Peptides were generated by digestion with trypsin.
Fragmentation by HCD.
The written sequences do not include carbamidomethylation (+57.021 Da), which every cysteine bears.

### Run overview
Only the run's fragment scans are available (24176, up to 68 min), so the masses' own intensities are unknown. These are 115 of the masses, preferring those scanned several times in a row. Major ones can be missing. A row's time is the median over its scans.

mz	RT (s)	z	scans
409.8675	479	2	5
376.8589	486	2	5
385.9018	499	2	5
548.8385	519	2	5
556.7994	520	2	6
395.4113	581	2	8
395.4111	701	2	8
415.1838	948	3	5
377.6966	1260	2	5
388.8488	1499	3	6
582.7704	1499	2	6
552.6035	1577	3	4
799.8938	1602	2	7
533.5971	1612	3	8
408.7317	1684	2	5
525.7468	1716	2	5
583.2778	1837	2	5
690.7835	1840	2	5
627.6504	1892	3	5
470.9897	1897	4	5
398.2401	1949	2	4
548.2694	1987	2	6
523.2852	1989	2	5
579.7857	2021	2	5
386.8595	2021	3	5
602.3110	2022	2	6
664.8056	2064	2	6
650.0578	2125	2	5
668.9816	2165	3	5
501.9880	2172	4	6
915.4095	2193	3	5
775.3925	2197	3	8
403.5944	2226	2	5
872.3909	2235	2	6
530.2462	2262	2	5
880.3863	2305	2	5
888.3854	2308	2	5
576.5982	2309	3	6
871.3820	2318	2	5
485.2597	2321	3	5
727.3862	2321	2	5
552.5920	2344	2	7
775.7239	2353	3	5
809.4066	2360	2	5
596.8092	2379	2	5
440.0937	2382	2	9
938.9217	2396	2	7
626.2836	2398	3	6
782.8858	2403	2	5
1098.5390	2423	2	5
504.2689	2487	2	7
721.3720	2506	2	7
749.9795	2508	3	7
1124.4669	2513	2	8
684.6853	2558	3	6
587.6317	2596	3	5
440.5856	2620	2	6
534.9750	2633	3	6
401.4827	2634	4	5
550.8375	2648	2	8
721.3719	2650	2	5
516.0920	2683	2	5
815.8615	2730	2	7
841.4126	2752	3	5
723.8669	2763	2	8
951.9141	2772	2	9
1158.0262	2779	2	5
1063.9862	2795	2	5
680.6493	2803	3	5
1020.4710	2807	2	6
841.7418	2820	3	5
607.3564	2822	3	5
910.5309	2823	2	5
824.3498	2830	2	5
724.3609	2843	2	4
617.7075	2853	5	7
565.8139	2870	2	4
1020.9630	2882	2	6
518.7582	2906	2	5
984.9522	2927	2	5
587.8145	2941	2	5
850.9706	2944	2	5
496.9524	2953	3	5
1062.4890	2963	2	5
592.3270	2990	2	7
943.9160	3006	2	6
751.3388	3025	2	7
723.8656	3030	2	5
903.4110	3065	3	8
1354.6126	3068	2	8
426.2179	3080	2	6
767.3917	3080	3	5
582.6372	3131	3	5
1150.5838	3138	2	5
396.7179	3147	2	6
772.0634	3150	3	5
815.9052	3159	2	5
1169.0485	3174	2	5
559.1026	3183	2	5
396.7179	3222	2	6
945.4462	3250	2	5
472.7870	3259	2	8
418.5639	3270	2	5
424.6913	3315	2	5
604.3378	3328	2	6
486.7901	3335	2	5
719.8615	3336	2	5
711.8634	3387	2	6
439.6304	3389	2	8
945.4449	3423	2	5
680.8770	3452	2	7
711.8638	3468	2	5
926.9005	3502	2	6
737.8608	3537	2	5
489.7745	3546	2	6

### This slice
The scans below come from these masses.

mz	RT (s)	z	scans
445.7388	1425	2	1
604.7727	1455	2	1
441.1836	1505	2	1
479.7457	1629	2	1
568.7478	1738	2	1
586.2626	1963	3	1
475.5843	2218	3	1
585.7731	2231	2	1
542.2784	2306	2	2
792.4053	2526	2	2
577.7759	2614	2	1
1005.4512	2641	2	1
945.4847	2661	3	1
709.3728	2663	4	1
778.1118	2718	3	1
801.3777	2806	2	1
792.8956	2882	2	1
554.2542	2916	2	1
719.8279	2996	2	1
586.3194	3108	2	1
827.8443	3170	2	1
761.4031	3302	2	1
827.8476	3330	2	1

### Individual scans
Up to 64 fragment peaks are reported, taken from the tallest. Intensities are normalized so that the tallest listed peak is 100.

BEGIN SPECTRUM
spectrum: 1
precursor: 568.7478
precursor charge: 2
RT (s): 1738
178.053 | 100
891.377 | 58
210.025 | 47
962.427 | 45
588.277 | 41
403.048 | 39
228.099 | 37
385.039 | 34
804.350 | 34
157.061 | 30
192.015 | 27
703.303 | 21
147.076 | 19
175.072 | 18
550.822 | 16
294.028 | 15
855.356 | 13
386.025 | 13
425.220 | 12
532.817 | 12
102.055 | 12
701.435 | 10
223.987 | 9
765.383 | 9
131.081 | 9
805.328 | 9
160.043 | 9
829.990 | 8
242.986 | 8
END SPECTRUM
Candidates, best first:
1. SSASTDYYSR - firm, 99%
Matched peaks: 425.220 y3, 588.277 y4, 703.303 y5, 804.350 y6, 891.377 y7, 962.427 y8, 175.072 b2, 157.061 b2-H2O, 228.099 b3-H2O, 147.076 a2

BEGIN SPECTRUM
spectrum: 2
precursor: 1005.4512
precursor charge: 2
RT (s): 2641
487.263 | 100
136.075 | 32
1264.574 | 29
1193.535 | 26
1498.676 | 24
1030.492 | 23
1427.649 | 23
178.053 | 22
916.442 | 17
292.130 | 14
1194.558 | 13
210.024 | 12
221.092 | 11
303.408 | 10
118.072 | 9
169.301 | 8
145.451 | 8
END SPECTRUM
Candidates, best first:
1. GYYQAYAYNGGSLDPNTR - good, 90%
Matched peaks: 487.263 y4, 916.442 y9, 1030.492 y10, 1193.535 y11, 1264.574 y12, 1427.649 y13, 1498.676 y14, 221.092 b2, 136.075 Y immonium

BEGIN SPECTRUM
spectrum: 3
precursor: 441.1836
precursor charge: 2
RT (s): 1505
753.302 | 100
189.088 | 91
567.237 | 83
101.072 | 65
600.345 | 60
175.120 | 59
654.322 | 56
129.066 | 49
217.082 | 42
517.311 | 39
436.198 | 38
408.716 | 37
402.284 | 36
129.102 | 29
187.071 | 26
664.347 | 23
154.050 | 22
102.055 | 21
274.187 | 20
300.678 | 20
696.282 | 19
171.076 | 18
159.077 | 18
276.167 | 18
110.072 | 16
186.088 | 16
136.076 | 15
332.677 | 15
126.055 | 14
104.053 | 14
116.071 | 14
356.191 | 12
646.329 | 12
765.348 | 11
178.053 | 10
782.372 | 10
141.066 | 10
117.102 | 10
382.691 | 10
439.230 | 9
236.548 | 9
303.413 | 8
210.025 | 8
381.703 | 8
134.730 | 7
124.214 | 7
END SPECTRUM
Candidates, best first:
1. GAGEMCTR - firm, 99%
Matched peaks: 175.120 y1, 276.167 y2, 436.198 y3, 567.237 y4, 696.282 y5, 753.302 y6, 129.066 b2, 186.088 b3, 101.072 a2, 102.055 E immonium, 104.053 M immonium

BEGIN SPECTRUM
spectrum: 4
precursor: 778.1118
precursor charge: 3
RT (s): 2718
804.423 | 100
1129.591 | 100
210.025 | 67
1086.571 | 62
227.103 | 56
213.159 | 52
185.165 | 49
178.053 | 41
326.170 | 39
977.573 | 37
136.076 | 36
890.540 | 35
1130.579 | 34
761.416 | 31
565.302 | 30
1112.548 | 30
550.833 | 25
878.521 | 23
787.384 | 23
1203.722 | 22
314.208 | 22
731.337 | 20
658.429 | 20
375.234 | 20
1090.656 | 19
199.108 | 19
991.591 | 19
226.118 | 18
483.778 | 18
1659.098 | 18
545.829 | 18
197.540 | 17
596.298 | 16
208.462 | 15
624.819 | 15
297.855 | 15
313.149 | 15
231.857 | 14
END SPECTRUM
Candidates, best first:
1. VLTPQKPVNLLPEVPSQ(deam)TSRK - tentative, 40%
Matched peaks: 804.423 y7, 1129.591 y10, 565.302 y10++, 213.159 b2, 314.208 b3, 977.573 b9, 1090.656 b10, 545.829 b10++, 1203.722 b11, 787.384 y7-NH3, 1112.548 y10-NH3, 185.165 a2, 199.108 internal TP, 226.118 internal PQ, 227.103 internal PE, 326.170 internal PEV

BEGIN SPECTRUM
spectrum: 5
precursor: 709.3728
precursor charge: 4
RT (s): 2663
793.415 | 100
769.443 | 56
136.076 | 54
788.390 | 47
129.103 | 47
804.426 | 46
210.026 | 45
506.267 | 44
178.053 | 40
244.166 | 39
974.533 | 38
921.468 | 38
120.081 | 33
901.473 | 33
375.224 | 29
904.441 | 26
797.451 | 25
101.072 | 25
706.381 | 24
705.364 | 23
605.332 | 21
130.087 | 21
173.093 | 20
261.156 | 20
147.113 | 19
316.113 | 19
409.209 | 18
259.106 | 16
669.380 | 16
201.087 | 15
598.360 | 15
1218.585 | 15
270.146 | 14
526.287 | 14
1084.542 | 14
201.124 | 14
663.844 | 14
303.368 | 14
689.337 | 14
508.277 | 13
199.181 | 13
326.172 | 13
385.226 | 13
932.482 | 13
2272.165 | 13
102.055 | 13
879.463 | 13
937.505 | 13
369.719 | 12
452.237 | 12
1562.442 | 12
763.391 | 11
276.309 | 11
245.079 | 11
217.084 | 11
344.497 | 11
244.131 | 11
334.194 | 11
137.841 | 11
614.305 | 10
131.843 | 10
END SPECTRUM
Candidates, best first:
1. KILENAQRFNQAQSGNIQSTVMLDK with an M+1 precursor - good, 85%
Matched peaks: 147.113 y1, 375.224 y3, 506.267 y4, 605.332 y5, 706.381 y6, 793.415 y7, 921.468 y8, 598.360 b5, 797.451 b7, 129.103 y1-H2O, 130.087 y1-NH3, 244.131 y2-H2O, 904.441 y8-NH3, 452.237 y8-H2O++, 259.106 internal SGN, 101.072 Q immonium, 102.055 E immonium, 120.081 F immonium

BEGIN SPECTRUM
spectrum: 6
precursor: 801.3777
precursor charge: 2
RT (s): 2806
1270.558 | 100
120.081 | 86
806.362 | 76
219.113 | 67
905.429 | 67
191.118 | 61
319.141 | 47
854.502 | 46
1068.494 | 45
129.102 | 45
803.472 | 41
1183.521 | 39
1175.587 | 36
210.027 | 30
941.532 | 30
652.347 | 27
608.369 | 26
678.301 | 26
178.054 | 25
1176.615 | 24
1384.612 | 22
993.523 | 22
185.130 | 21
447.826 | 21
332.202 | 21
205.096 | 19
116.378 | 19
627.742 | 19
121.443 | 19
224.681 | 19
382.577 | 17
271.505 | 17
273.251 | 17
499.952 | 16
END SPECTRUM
Candidates, best first:
1. AFLSDYVQTGESER - firm, 99%
Matched peaks: 678.301 y6, 806.362 y7, 905.429 y8, 1068.494 y9, 1183.521 y10, 1270.558 y11, 219.113 b2, 191.118 a2, 120.081 F immonium

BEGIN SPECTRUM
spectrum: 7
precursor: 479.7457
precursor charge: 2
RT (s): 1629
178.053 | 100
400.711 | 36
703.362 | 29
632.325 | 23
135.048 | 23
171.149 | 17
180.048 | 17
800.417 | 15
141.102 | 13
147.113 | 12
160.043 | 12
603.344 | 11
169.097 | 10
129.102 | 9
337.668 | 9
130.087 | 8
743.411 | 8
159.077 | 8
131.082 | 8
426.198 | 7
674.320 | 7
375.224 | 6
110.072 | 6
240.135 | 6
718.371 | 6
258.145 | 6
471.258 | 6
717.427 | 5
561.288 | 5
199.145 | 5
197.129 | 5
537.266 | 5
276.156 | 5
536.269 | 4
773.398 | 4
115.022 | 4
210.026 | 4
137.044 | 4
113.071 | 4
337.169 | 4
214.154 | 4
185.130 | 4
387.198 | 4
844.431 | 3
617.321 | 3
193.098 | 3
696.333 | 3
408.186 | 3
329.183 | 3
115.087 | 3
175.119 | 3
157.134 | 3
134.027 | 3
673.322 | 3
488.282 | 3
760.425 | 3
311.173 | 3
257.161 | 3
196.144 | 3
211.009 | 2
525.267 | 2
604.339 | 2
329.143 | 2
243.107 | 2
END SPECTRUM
Candidates, best first:
1. ASPAAADVEK - firm, 99%
Matched peaks: 147.113 y1, 276.156 y2, 375.224 y3, 561.288 y5, 632.325 y6, 703.362 y7, 800.417 y8, 400.711 y8++, 159.077 b2, 129.102 y1-H2O, 130.087 y1-NH3, 258.145 y2-H2O, 131.082 a2, 240.135 internal PAA, 311.173 internal PAAA, 329.143 internal AAAD, 426.198 internal PAAAD, 525.267 internal PAAADV

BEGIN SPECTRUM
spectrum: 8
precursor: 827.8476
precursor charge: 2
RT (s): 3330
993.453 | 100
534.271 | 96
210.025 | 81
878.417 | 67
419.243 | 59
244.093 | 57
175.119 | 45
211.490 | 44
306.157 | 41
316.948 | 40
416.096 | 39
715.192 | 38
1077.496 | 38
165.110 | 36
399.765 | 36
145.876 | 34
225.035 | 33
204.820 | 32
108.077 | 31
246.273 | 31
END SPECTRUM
Candidates, best first:
1. (ac)-TDQQM(ox)DCALDLMR - firm, 99%
Matched peaks: 175.119 y1, 306.157 y2, 419.243 y3, 534.271 y4, 878.417 y7, 993.453 y8, 244.093 internal DQ

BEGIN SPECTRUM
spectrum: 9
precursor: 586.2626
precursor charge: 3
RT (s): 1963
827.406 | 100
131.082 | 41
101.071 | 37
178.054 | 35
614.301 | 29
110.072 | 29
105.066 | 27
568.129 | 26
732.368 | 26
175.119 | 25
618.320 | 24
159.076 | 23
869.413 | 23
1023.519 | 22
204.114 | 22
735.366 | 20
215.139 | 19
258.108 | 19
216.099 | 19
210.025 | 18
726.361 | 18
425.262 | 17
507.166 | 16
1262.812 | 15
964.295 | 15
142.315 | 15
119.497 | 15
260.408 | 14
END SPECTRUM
Candidates, best first:
1. SQSDSDNPVTADDLHR - good, 90%
Matched peaks: 175.119 y1, 425.262 y3, 726.361 y6, 827.406 y7, 1023.519 y9, 216.099 b2, 101.071 Q immonium, 110.072 H immonium

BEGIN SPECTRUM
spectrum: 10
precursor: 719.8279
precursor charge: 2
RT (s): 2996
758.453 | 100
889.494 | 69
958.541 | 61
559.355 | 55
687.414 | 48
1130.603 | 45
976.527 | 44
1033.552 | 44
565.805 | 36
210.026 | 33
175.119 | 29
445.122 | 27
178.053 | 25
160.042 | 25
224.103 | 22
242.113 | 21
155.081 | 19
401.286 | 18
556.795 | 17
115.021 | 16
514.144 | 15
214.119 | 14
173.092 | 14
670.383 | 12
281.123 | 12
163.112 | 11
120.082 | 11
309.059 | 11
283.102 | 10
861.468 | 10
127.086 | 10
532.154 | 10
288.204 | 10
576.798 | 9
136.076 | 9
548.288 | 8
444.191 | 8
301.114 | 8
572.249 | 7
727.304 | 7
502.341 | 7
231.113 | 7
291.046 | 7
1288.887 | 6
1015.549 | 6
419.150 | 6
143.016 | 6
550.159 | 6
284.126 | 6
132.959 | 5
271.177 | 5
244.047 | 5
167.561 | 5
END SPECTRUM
Candidates, best first: no peptide assigned

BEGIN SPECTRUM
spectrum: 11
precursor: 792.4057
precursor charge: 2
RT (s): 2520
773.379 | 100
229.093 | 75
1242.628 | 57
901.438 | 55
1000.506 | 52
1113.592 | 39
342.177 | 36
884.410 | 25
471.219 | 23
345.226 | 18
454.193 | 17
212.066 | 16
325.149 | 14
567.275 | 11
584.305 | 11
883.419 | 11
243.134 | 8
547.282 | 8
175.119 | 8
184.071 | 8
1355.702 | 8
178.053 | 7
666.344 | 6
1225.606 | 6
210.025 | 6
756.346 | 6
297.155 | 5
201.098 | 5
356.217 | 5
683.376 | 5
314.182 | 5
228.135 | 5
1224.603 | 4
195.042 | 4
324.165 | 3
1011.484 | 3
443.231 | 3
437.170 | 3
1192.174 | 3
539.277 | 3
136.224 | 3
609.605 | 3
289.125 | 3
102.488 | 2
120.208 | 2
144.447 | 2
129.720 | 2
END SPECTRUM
Candidates, best first:
1. NNIELVQPESDAVR - firm, 99%
Matched peaks: 175.119 y1, 345.226 y3, 547.282 y5, 773.379 y7, 901.438 y8, 1000.506 y9, 1113.592 y10, 1242.628 y11, 1355.702 y12, 229.093 b2, 342.177 b3, 471.219 b4, 584.305 b5, 683.376 b6, 443.231 y4-NH3, 756.346 y7-NH3, 883.419 y8-H2O, 884.410 y8-NH3, 1225.606 y11-NH3, 212.066 b2-NH3, 324.165 b3-H2O, 325.149 b3-NH3, 454.193 b4-NH3, 567.275 b5-NH3, 666.344 b6-NH3, 201.098 a2, 314.182 a3, 228.135 internal NI, 243.134 internal IE, 356.217 internal IEL

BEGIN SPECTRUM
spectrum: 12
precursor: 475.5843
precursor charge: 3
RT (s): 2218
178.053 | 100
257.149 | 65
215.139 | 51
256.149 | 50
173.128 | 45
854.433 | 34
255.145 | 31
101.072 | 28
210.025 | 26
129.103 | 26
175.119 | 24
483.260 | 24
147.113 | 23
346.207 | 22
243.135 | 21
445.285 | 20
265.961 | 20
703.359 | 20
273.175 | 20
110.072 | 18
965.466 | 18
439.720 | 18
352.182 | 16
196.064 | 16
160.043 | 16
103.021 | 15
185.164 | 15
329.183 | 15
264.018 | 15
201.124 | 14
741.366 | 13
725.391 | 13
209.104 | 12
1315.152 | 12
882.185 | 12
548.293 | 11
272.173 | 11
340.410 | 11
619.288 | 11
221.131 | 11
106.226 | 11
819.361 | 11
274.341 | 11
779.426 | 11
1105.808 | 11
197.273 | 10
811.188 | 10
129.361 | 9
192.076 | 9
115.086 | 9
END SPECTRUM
Candidates, best first:
1. IESLQEELHQAK - good, 95%
Matched peaks: 147.113 y1, 346.207 y3, 483.260 y4, 725.391 y6, 854.433 y7, 548.293 y9++, 243.135 b2, 129.103 y1-H2O, 201.124 y2-NH3, 329.183 y3-NH3, 965.466 y8-NH3, 215.139 a2, 101.072 Q immonium, 110.072 H immonium

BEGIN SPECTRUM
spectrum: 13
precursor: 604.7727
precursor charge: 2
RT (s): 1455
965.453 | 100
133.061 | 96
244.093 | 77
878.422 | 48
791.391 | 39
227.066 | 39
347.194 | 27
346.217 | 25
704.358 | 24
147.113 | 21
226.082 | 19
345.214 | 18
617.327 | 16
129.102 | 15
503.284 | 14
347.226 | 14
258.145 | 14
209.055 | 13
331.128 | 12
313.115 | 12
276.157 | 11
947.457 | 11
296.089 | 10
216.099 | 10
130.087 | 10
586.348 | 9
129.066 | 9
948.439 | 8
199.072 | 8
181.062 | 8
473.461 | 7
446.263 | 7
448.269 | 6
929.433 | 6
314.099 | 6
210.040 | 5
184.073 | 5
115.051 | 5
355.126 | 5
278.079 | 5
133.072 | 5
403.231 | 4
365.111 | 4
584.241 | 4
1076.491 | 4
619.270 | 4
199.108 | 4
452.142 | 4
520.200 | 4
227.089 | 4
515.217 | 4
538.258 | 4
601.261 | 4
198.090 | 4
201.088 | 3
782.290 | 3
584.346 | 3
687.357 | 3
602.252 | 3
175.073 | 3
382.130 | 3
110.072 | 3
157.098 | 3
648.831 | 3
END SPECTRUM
Candidates, best first:
1. DQSSSSNGVAEK - firm, 99%
Matched peaks: 147.113 y1, 276.157 y2, 347.194 y3, 446.263 y4, 503.284 y5, 617.327 y6, 704.358 y7, 791.391 y8, 878.422 y9, 965.453 y10, 244.093 b2, 331.128 b3, 129.102 y1-H2O, 130.087 y1-NH3, 258.145 y2-H2O, 947.457 y10-H2O, 948.439 y10-NH3, 1076.491 y11-NH3, 538.258 y11-H2O++, 226.082 b2-H2O, 227.066 b2-NH3, 313.115 b3-H2O, 314.099 b3-NH3, 216.099 a2, 157.098 internal GV, 175.073 internal SS, 201.088 internal AE

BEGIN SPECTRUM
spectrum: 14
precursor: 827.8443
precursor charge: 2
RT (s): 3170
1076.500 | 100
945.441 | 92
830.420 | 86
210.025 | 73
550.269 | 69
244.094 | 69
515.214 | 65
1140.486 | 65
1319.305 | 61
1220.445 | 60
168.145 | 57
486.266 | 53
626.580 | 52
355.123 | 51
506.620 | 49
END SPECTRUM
Candidates, best first:
1. (ac)-TDQQMDCALDLM(ox)R - good, 85%
Matched peaks: 550.269 y4, 1140.486 y9, 515.214 b4, 1220.445 b10, 486.266 y4-CH4SO, 830.420 y7-CH4SO, 945.441 y8-CH4SO

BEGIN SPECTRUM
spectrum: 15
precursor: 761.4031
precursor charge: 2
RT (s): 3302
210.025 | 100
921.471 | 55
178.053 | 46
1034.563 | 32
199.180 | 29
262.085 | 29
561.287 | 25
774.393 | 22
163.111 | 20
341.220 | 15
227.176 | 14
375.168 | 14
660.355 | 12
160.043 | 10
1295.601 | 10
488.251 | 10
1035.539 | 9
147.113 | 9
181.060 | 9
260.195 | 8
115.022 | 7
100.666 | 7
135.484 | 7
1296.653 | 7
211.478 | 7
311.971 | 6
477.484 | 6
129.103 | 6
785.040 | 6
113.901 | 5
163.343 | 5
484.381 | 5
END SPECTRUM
Candidates, best first:
1. ILNM(ox)LFNVGDEIK - firm, 99%
Matched peaks: 147.113 y1, 260.195 y2, 561.287 y5, 660.355 y6, 774.393 y7, 921.471 y8, 1034.563 y9, 227.176 b2, 341.220 b3, 488.251 b4, 129.103 y1-H2O, 199.180 a2, 262.085 internal NM(ox), 375.168 internal LNM(ox)

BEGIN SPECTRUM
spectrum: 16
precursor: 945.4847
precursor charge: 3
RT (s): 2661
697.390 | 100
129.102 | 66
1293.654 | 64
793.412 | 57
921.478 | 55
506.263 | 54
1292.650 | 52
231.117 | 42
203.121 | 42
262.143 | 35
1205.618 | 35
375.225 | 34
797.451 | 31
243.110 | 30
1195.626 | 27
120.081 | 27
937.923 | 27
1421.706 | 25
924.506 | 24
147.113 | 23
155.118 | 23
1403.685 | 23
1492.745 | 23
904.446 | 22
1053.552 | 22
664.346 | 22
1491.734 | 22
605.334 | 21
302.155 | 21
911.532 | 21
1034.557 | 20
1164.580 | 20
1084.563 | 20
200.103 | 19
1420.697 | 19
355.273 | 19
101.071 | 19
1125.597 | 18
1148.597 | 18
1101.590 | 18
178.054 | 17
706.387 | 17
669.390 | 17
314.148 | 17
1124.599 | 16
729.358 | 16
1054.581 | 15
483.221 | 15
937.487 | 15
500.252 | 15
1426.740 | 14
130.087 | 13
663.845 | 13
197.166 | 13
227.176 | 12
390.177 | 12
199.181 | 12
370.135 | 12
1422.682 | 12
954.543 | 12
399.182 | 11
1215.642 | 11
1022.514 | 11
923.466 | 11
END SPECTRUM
Candidates, best first:
1. KILENAQR(cit)FNQAQSGNIQSTVMLDK - good, 90%
Matched peaks: 147.113 y1, 262.143 y2, 375.225 y3, 506.263 y4, 605.334 y5, 706.387 y6, 793.412 y7, 921.478 y8, 1034.557 y9, 1148.597 y10, 1205.618 y11, 1292.650 y12, 1420.697 y13, 1491.734 y14, 355.273 b3, 669.390 b6, 797.451 b7, 954.543 b8, 1101.590 b9, 1215.642 b10, 129.102 y1-H2O, 130.087 y1-NH3, 904.446 y8-NH3, 1403.685 y13-NH3, 1084.563 b9-NH3, 663.845 b11-NH3++, 199.181 internal IL-CO, 200.103 internal AQ, 203.121 internal VM-CO, 227.176 internal IL, 231.117 internal VM, 243.110 internal NQ, 314.148 internal NAQ, 390.177 internal FNQ, 101.071 Q immonium, 120.081 F immonium, 1293.654 y12 isotope, 1421.706 y13 isotope, 1492.745 y14 isotope

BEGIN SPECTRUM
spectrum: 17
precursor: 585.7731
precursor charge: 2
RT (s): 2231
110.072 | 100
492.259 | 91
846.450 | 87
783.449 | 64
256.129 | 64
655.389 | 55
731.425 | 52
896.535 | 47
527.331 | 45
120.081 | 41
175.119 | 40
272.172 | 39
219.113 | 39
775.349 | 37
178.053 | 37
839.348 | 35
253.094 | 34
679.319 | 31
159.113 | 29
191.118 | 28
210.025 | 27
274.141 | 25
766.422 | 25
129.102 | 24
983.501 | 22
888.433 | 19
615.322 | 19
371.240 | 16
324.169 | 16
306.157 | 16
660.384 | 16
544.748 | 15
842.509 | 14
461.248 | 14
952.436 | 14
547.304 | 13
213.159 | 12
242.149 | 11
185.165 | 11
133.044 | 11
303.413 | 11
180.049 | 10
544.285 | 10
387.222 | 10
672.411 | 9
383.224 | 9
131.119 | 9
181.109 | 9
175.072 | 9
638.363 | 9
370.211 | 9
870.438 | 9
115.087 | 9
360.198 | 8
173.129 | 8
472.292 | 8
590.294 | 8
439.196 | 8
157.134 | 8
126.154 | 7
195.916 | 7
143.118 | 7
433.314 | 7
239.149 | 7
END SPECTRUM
Candidates, best first:
1. FALCAM(ox)TQGR - firm, 99%
Matched peaks: 175.119 y1, 360.198 y3, 461.248 y4, 679.319 y6, 839.348 y7, 952.436 y8, 219.113 b2, 544.285 y5-CH4SO, 615.322 y6-CH4SO, 775.349 y7-CH4SO, 888.433 y8-CH4SO, 191.118 a2, 120.081 F immonium, 133.044 C(cam) immonium
Probably mixed in: SSVIQQGVVPR, 2+, precursor 585.34. Ions: 175.072 b2, 272.172 y2, 274.141 b3, 371.240 y3, 387.222 b4, 527.331 y5, 655.389 y6, 783.449 y7, 896.535 y8

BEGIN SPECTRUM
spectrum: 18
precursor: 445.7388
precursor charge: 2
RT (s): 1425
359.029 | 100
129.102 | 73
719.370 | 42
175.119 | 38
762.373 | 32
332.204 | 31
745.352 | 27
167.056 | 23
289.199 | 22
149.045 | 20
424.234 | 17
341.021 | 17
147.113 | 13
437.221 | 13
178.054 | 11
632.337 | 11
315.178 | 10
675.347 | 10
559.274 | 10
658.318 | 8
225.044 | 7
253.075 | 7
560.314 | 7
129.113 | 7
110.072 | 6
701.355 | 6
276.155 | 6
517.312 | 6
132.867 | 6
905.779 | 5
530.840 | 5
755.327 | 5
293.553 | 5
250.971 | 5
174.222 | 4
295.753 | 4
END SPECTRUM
Candidates, best first:
1. KSDIDR(cit)R - good, 90%
Matched peaks: 175.119 y1, 332.204 y2, 560.314 y4, 675.347 y5, 762.373 y6, 559.274 b5, 315.178 y2-NH3, 658.318 y5-NH3, 745.352 y6-NH3, 437.221 precursor-NH3++, 129.113 R immonium

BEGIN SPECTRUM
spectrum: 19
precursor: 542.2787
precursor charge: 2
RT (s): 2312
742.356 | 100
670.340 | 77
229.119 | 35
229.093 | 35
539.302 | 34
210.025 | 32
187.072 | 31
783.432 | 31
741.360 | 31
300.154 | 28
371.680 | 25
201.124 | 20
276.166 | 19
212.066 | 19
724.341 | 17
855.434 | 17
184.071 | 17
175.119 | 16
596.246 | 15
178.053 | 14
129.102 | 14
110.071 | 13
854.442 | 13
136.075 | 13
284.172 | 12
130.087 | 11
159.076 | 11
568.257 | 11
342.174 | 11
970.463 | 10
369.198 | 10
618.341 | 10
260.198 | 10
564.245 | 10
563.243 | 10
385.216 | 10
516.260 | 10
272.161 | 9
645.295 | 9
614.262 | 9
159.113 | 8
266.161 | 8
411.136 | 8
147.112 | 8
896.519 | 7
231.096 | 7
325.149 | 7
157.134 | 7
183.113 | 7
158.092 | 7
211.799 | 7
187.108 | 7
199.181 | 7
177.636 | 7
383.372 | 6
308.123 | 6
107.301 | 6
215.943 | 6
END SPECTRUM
Candidates, best first:
1. LDIPEMTHK - firm, 99%
Matched peaks: 147.112 y1, 284.172 y2, 385.216 y3, 516.260 y4, 645.295 y5, 742.356 y6, 371.680 y6++, 855.434 y7, 970.463 y8, 229.119 b2, 129.102 y1-H2O, 130.087 y1-NH3, 266.161 y2-H2O, 724.341 y6-H2O, 201.124 a2, 596.246 internal PEMTH, 110.071 H immonium
Probably mixed in: GELIMGIGHR, 2+, precursor 541.79. Ions: 175.119 y1, 187.072 b2, 300.154 b3, 369.198 y3, 539.302 y5, 670.340 y6, 783.432 y7

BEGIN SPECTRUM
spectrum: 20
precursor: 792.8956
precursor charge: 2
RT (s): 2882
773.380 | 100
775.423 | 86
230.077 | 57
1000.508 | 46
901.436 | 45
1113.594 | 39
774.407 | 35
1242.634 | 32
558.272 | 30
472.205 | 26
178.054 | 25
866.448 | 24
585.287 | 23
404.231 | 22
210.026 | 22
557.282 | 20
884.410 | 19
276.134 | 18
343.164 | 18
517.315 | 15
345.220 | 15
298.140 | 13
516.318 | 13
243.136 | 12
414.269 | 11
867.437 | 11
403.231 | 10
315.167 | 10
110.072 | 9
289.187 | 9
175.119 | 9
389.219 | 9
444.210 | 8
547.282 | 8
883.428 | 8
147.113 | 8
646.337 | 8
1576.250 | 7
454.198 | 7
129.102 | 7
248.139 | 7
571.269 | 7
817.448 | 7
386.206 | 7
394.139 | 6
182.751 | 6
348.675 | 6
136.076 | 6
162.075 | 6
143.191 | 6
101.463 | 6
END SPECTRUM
Relative to scan 11, this peptide measures about 0.98 Da heavier. The peaks in common include that scan's y1, y3, y5, y7, y8, y9, y10 and y11. Moved by the same mass: scan 11's b2 to 230.077, b3 to 343.164, b4 to 472.205, b5 to 585.287.
Candidates, best first:
1. N(deam)NIELVQPESDAVR - tentative, 55%
2. NN(deam)IELVQPESDAVR - tentative, 45%
The site of the modification is ambiguous.
Matched peaks (best match): 175.119 y1, 345.220 y3, 547.282 y5, 773.380 y7, 901.436 y8, 1000.508 y9, 1113.594 y10, 1242.634 y11, 230.077 b2, 343.164 b3, 472.205 b4, 585.287 b5, 883.428 y8-H2O, 884.410 y8-NH3, 454.198 b4-H2O, 315.167 a3, 444.210 a4, 243.136 internal IE

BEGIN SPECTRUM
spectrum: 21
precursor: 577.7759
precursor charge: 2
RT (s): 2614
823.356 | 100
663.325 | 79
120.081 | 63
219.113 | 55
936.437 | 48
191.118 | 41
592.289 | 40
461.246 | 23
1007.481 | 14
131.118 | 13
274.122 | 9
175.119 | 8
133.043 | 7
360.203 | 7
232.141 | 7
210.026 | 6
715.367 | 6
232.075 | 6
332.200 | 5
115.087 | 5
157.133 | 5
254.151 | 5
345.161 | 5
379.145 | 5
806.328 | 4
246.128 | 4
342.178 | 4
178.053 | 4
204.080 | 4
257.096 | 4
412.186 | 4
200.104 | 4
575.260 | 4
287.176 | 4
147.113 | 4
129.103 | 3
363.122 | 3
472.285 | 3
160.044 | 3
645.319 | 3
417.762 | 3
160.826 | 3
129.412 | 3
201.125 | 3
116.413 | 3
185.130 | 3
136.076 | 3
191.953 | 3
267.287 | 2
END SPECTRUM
Against scan 17, the neutral mass is about 15.99 Da lighter. Recurring here: that scan's b2, y1, y3 and y4. Moved by the same mass: that scan's y6 to 663.325, y7 to 823.356, y8 to 936.437.
Candidates, best first:
1. FALCAMTQGR - firm, 99%
Matched peaks: 175.119 y1, 232.141 y2, 360.203 y3, 461.246 y4, 592.289 y5, 663.325 y6, 823.356 y7, 412.186 y7++, 936.437 y8, 1007.481 y9, 219.113 b2, 332.200 b3, 575.260 y5-NH3, 645.319 y6-H2O, 806.328 y7-NH3, 191.118 a2, 157.133 internal AL-CO, 185.130 internal AL, 204.080 internal CA-CO, 232.075 internal CA, 246.128 internal LC-CO, 274.122 internal LC, 345.161 internal ALC, 120.081 F immonium, 133.043 C(cam) immonium

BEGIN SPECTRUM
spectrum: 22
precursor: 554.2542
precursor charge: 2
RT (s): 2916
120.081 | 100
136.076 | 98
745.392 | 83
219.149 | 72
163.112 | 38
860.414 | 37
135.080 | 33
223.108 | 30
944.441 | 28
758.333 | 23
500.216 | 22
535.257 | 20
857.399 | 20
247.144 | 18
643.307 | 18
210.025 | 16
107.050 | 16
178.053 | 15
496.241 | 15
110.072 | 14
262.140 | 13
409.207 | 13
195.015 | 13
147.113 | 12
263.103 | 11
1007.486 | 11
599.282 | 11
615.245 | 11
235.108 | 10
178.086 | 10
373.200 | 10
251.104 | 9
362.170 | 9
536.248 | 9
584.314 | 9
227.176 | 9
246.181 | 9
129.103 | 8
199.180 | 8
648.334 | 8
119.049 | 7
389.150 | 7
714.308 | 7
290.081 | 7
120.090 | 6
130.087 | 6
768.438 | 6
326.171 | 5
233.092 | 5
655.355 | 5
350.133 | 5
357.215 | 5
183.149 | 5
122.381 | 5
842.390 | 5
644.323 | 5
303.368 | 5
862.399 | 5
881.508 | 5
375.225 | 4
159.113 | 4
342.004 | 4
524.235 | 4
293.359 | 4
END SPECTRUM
Candidates, best first:
1. YSVDFSFDK - firm, 99%
Matched peaks: 147.113 y1, 262.140 y2, 409.207 y3, 496.241 y4, 643.307 y5, 758.333 y6, 857.399 y7, 944.441 y8, 251.104 b2, 129.103 y1-H2O, 130.087 y1-NH3, 233.092 b2-H2O, 223.108 a2, 350.133 internal DFS, 120.081 F immonium, 136.076 Y immonium
Probably mixed in: VFDPLCEVK, 2+, precursor 553.78. Ions: 246.181 y2, 247.144 b2, 362.170 b3, 375.225 y3, 535.257 y4, 648.334 y5, 745.392 y6, 860.414 y7, 1007.486 y8

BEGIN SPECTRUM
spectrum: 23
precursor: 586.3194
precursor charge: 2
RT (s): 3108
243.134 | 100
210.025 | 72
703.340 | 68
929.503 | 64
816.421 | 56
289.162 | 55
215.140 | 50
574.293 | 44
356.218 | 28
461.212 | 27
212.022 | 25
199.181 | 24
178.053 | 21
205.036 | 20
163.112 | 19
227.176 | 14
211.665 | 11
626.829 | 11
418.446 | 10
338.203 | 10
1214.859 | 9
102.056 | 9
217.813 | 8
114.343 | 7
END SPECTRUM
Candidates, best first:
1. LELLELGDNR - firm, 99%
Matched peaks: 289.162 y2, 461.212 y4, 574.293 y5, 703.340 y6, 816.421 y7, 929.503 y8, 243.134 b2, 356.218 b3, 215.140 a2, 199.181 internal LL-CO, 227.176 internal LL, 102.056 E immonium

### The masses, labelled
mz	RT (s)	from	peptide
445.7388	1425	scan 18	KSDIDR(cit)R
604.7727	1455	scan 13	DQSSSSNGVAEK
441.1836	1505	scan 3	GAGEMCTR
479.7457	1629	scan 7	ASPAAADVEK
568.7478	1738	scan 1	SSASTDYYSR
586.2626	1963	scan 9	SQSDSDNPVTADDLHR
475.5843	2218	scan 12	IESLQEELHQAK
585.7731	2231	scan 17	FALCAM(ox)TQGR
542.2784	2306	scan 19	LDIPEMTHK
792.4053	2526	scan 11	NNIELVQPESDAVR
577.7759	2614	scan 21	FALCAMTQGR
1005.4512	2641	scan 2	GYYQAYAYNGGSLDPNTR
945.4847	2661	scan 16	KILENAQR(cit)FNQAQSGNIQSTVMLDK
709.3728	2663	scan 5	KILENAQRFNQAQSGNIQSTVMLDK with an M+1 precursor
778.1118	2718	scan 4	VLTPQKPVNLLPEVPSQ(deam)TSRK (only a guess)
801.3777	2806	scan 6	AFLSDYVQTGESER
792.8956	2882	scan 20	N(deam)NIELVQPESDAVR (site uncertain)
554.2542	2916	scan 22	YSVDFSFDK
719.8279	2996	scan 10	unlabelled
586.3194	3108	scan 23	LELLELGDNR
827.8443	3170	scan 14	(ac)-TDQQMDCALDLM(ox)R
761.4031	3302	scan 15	ILNM(ox)LFNVGDEIK
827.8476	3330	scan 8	(ac)-TDQQM(ox)DCALDLMR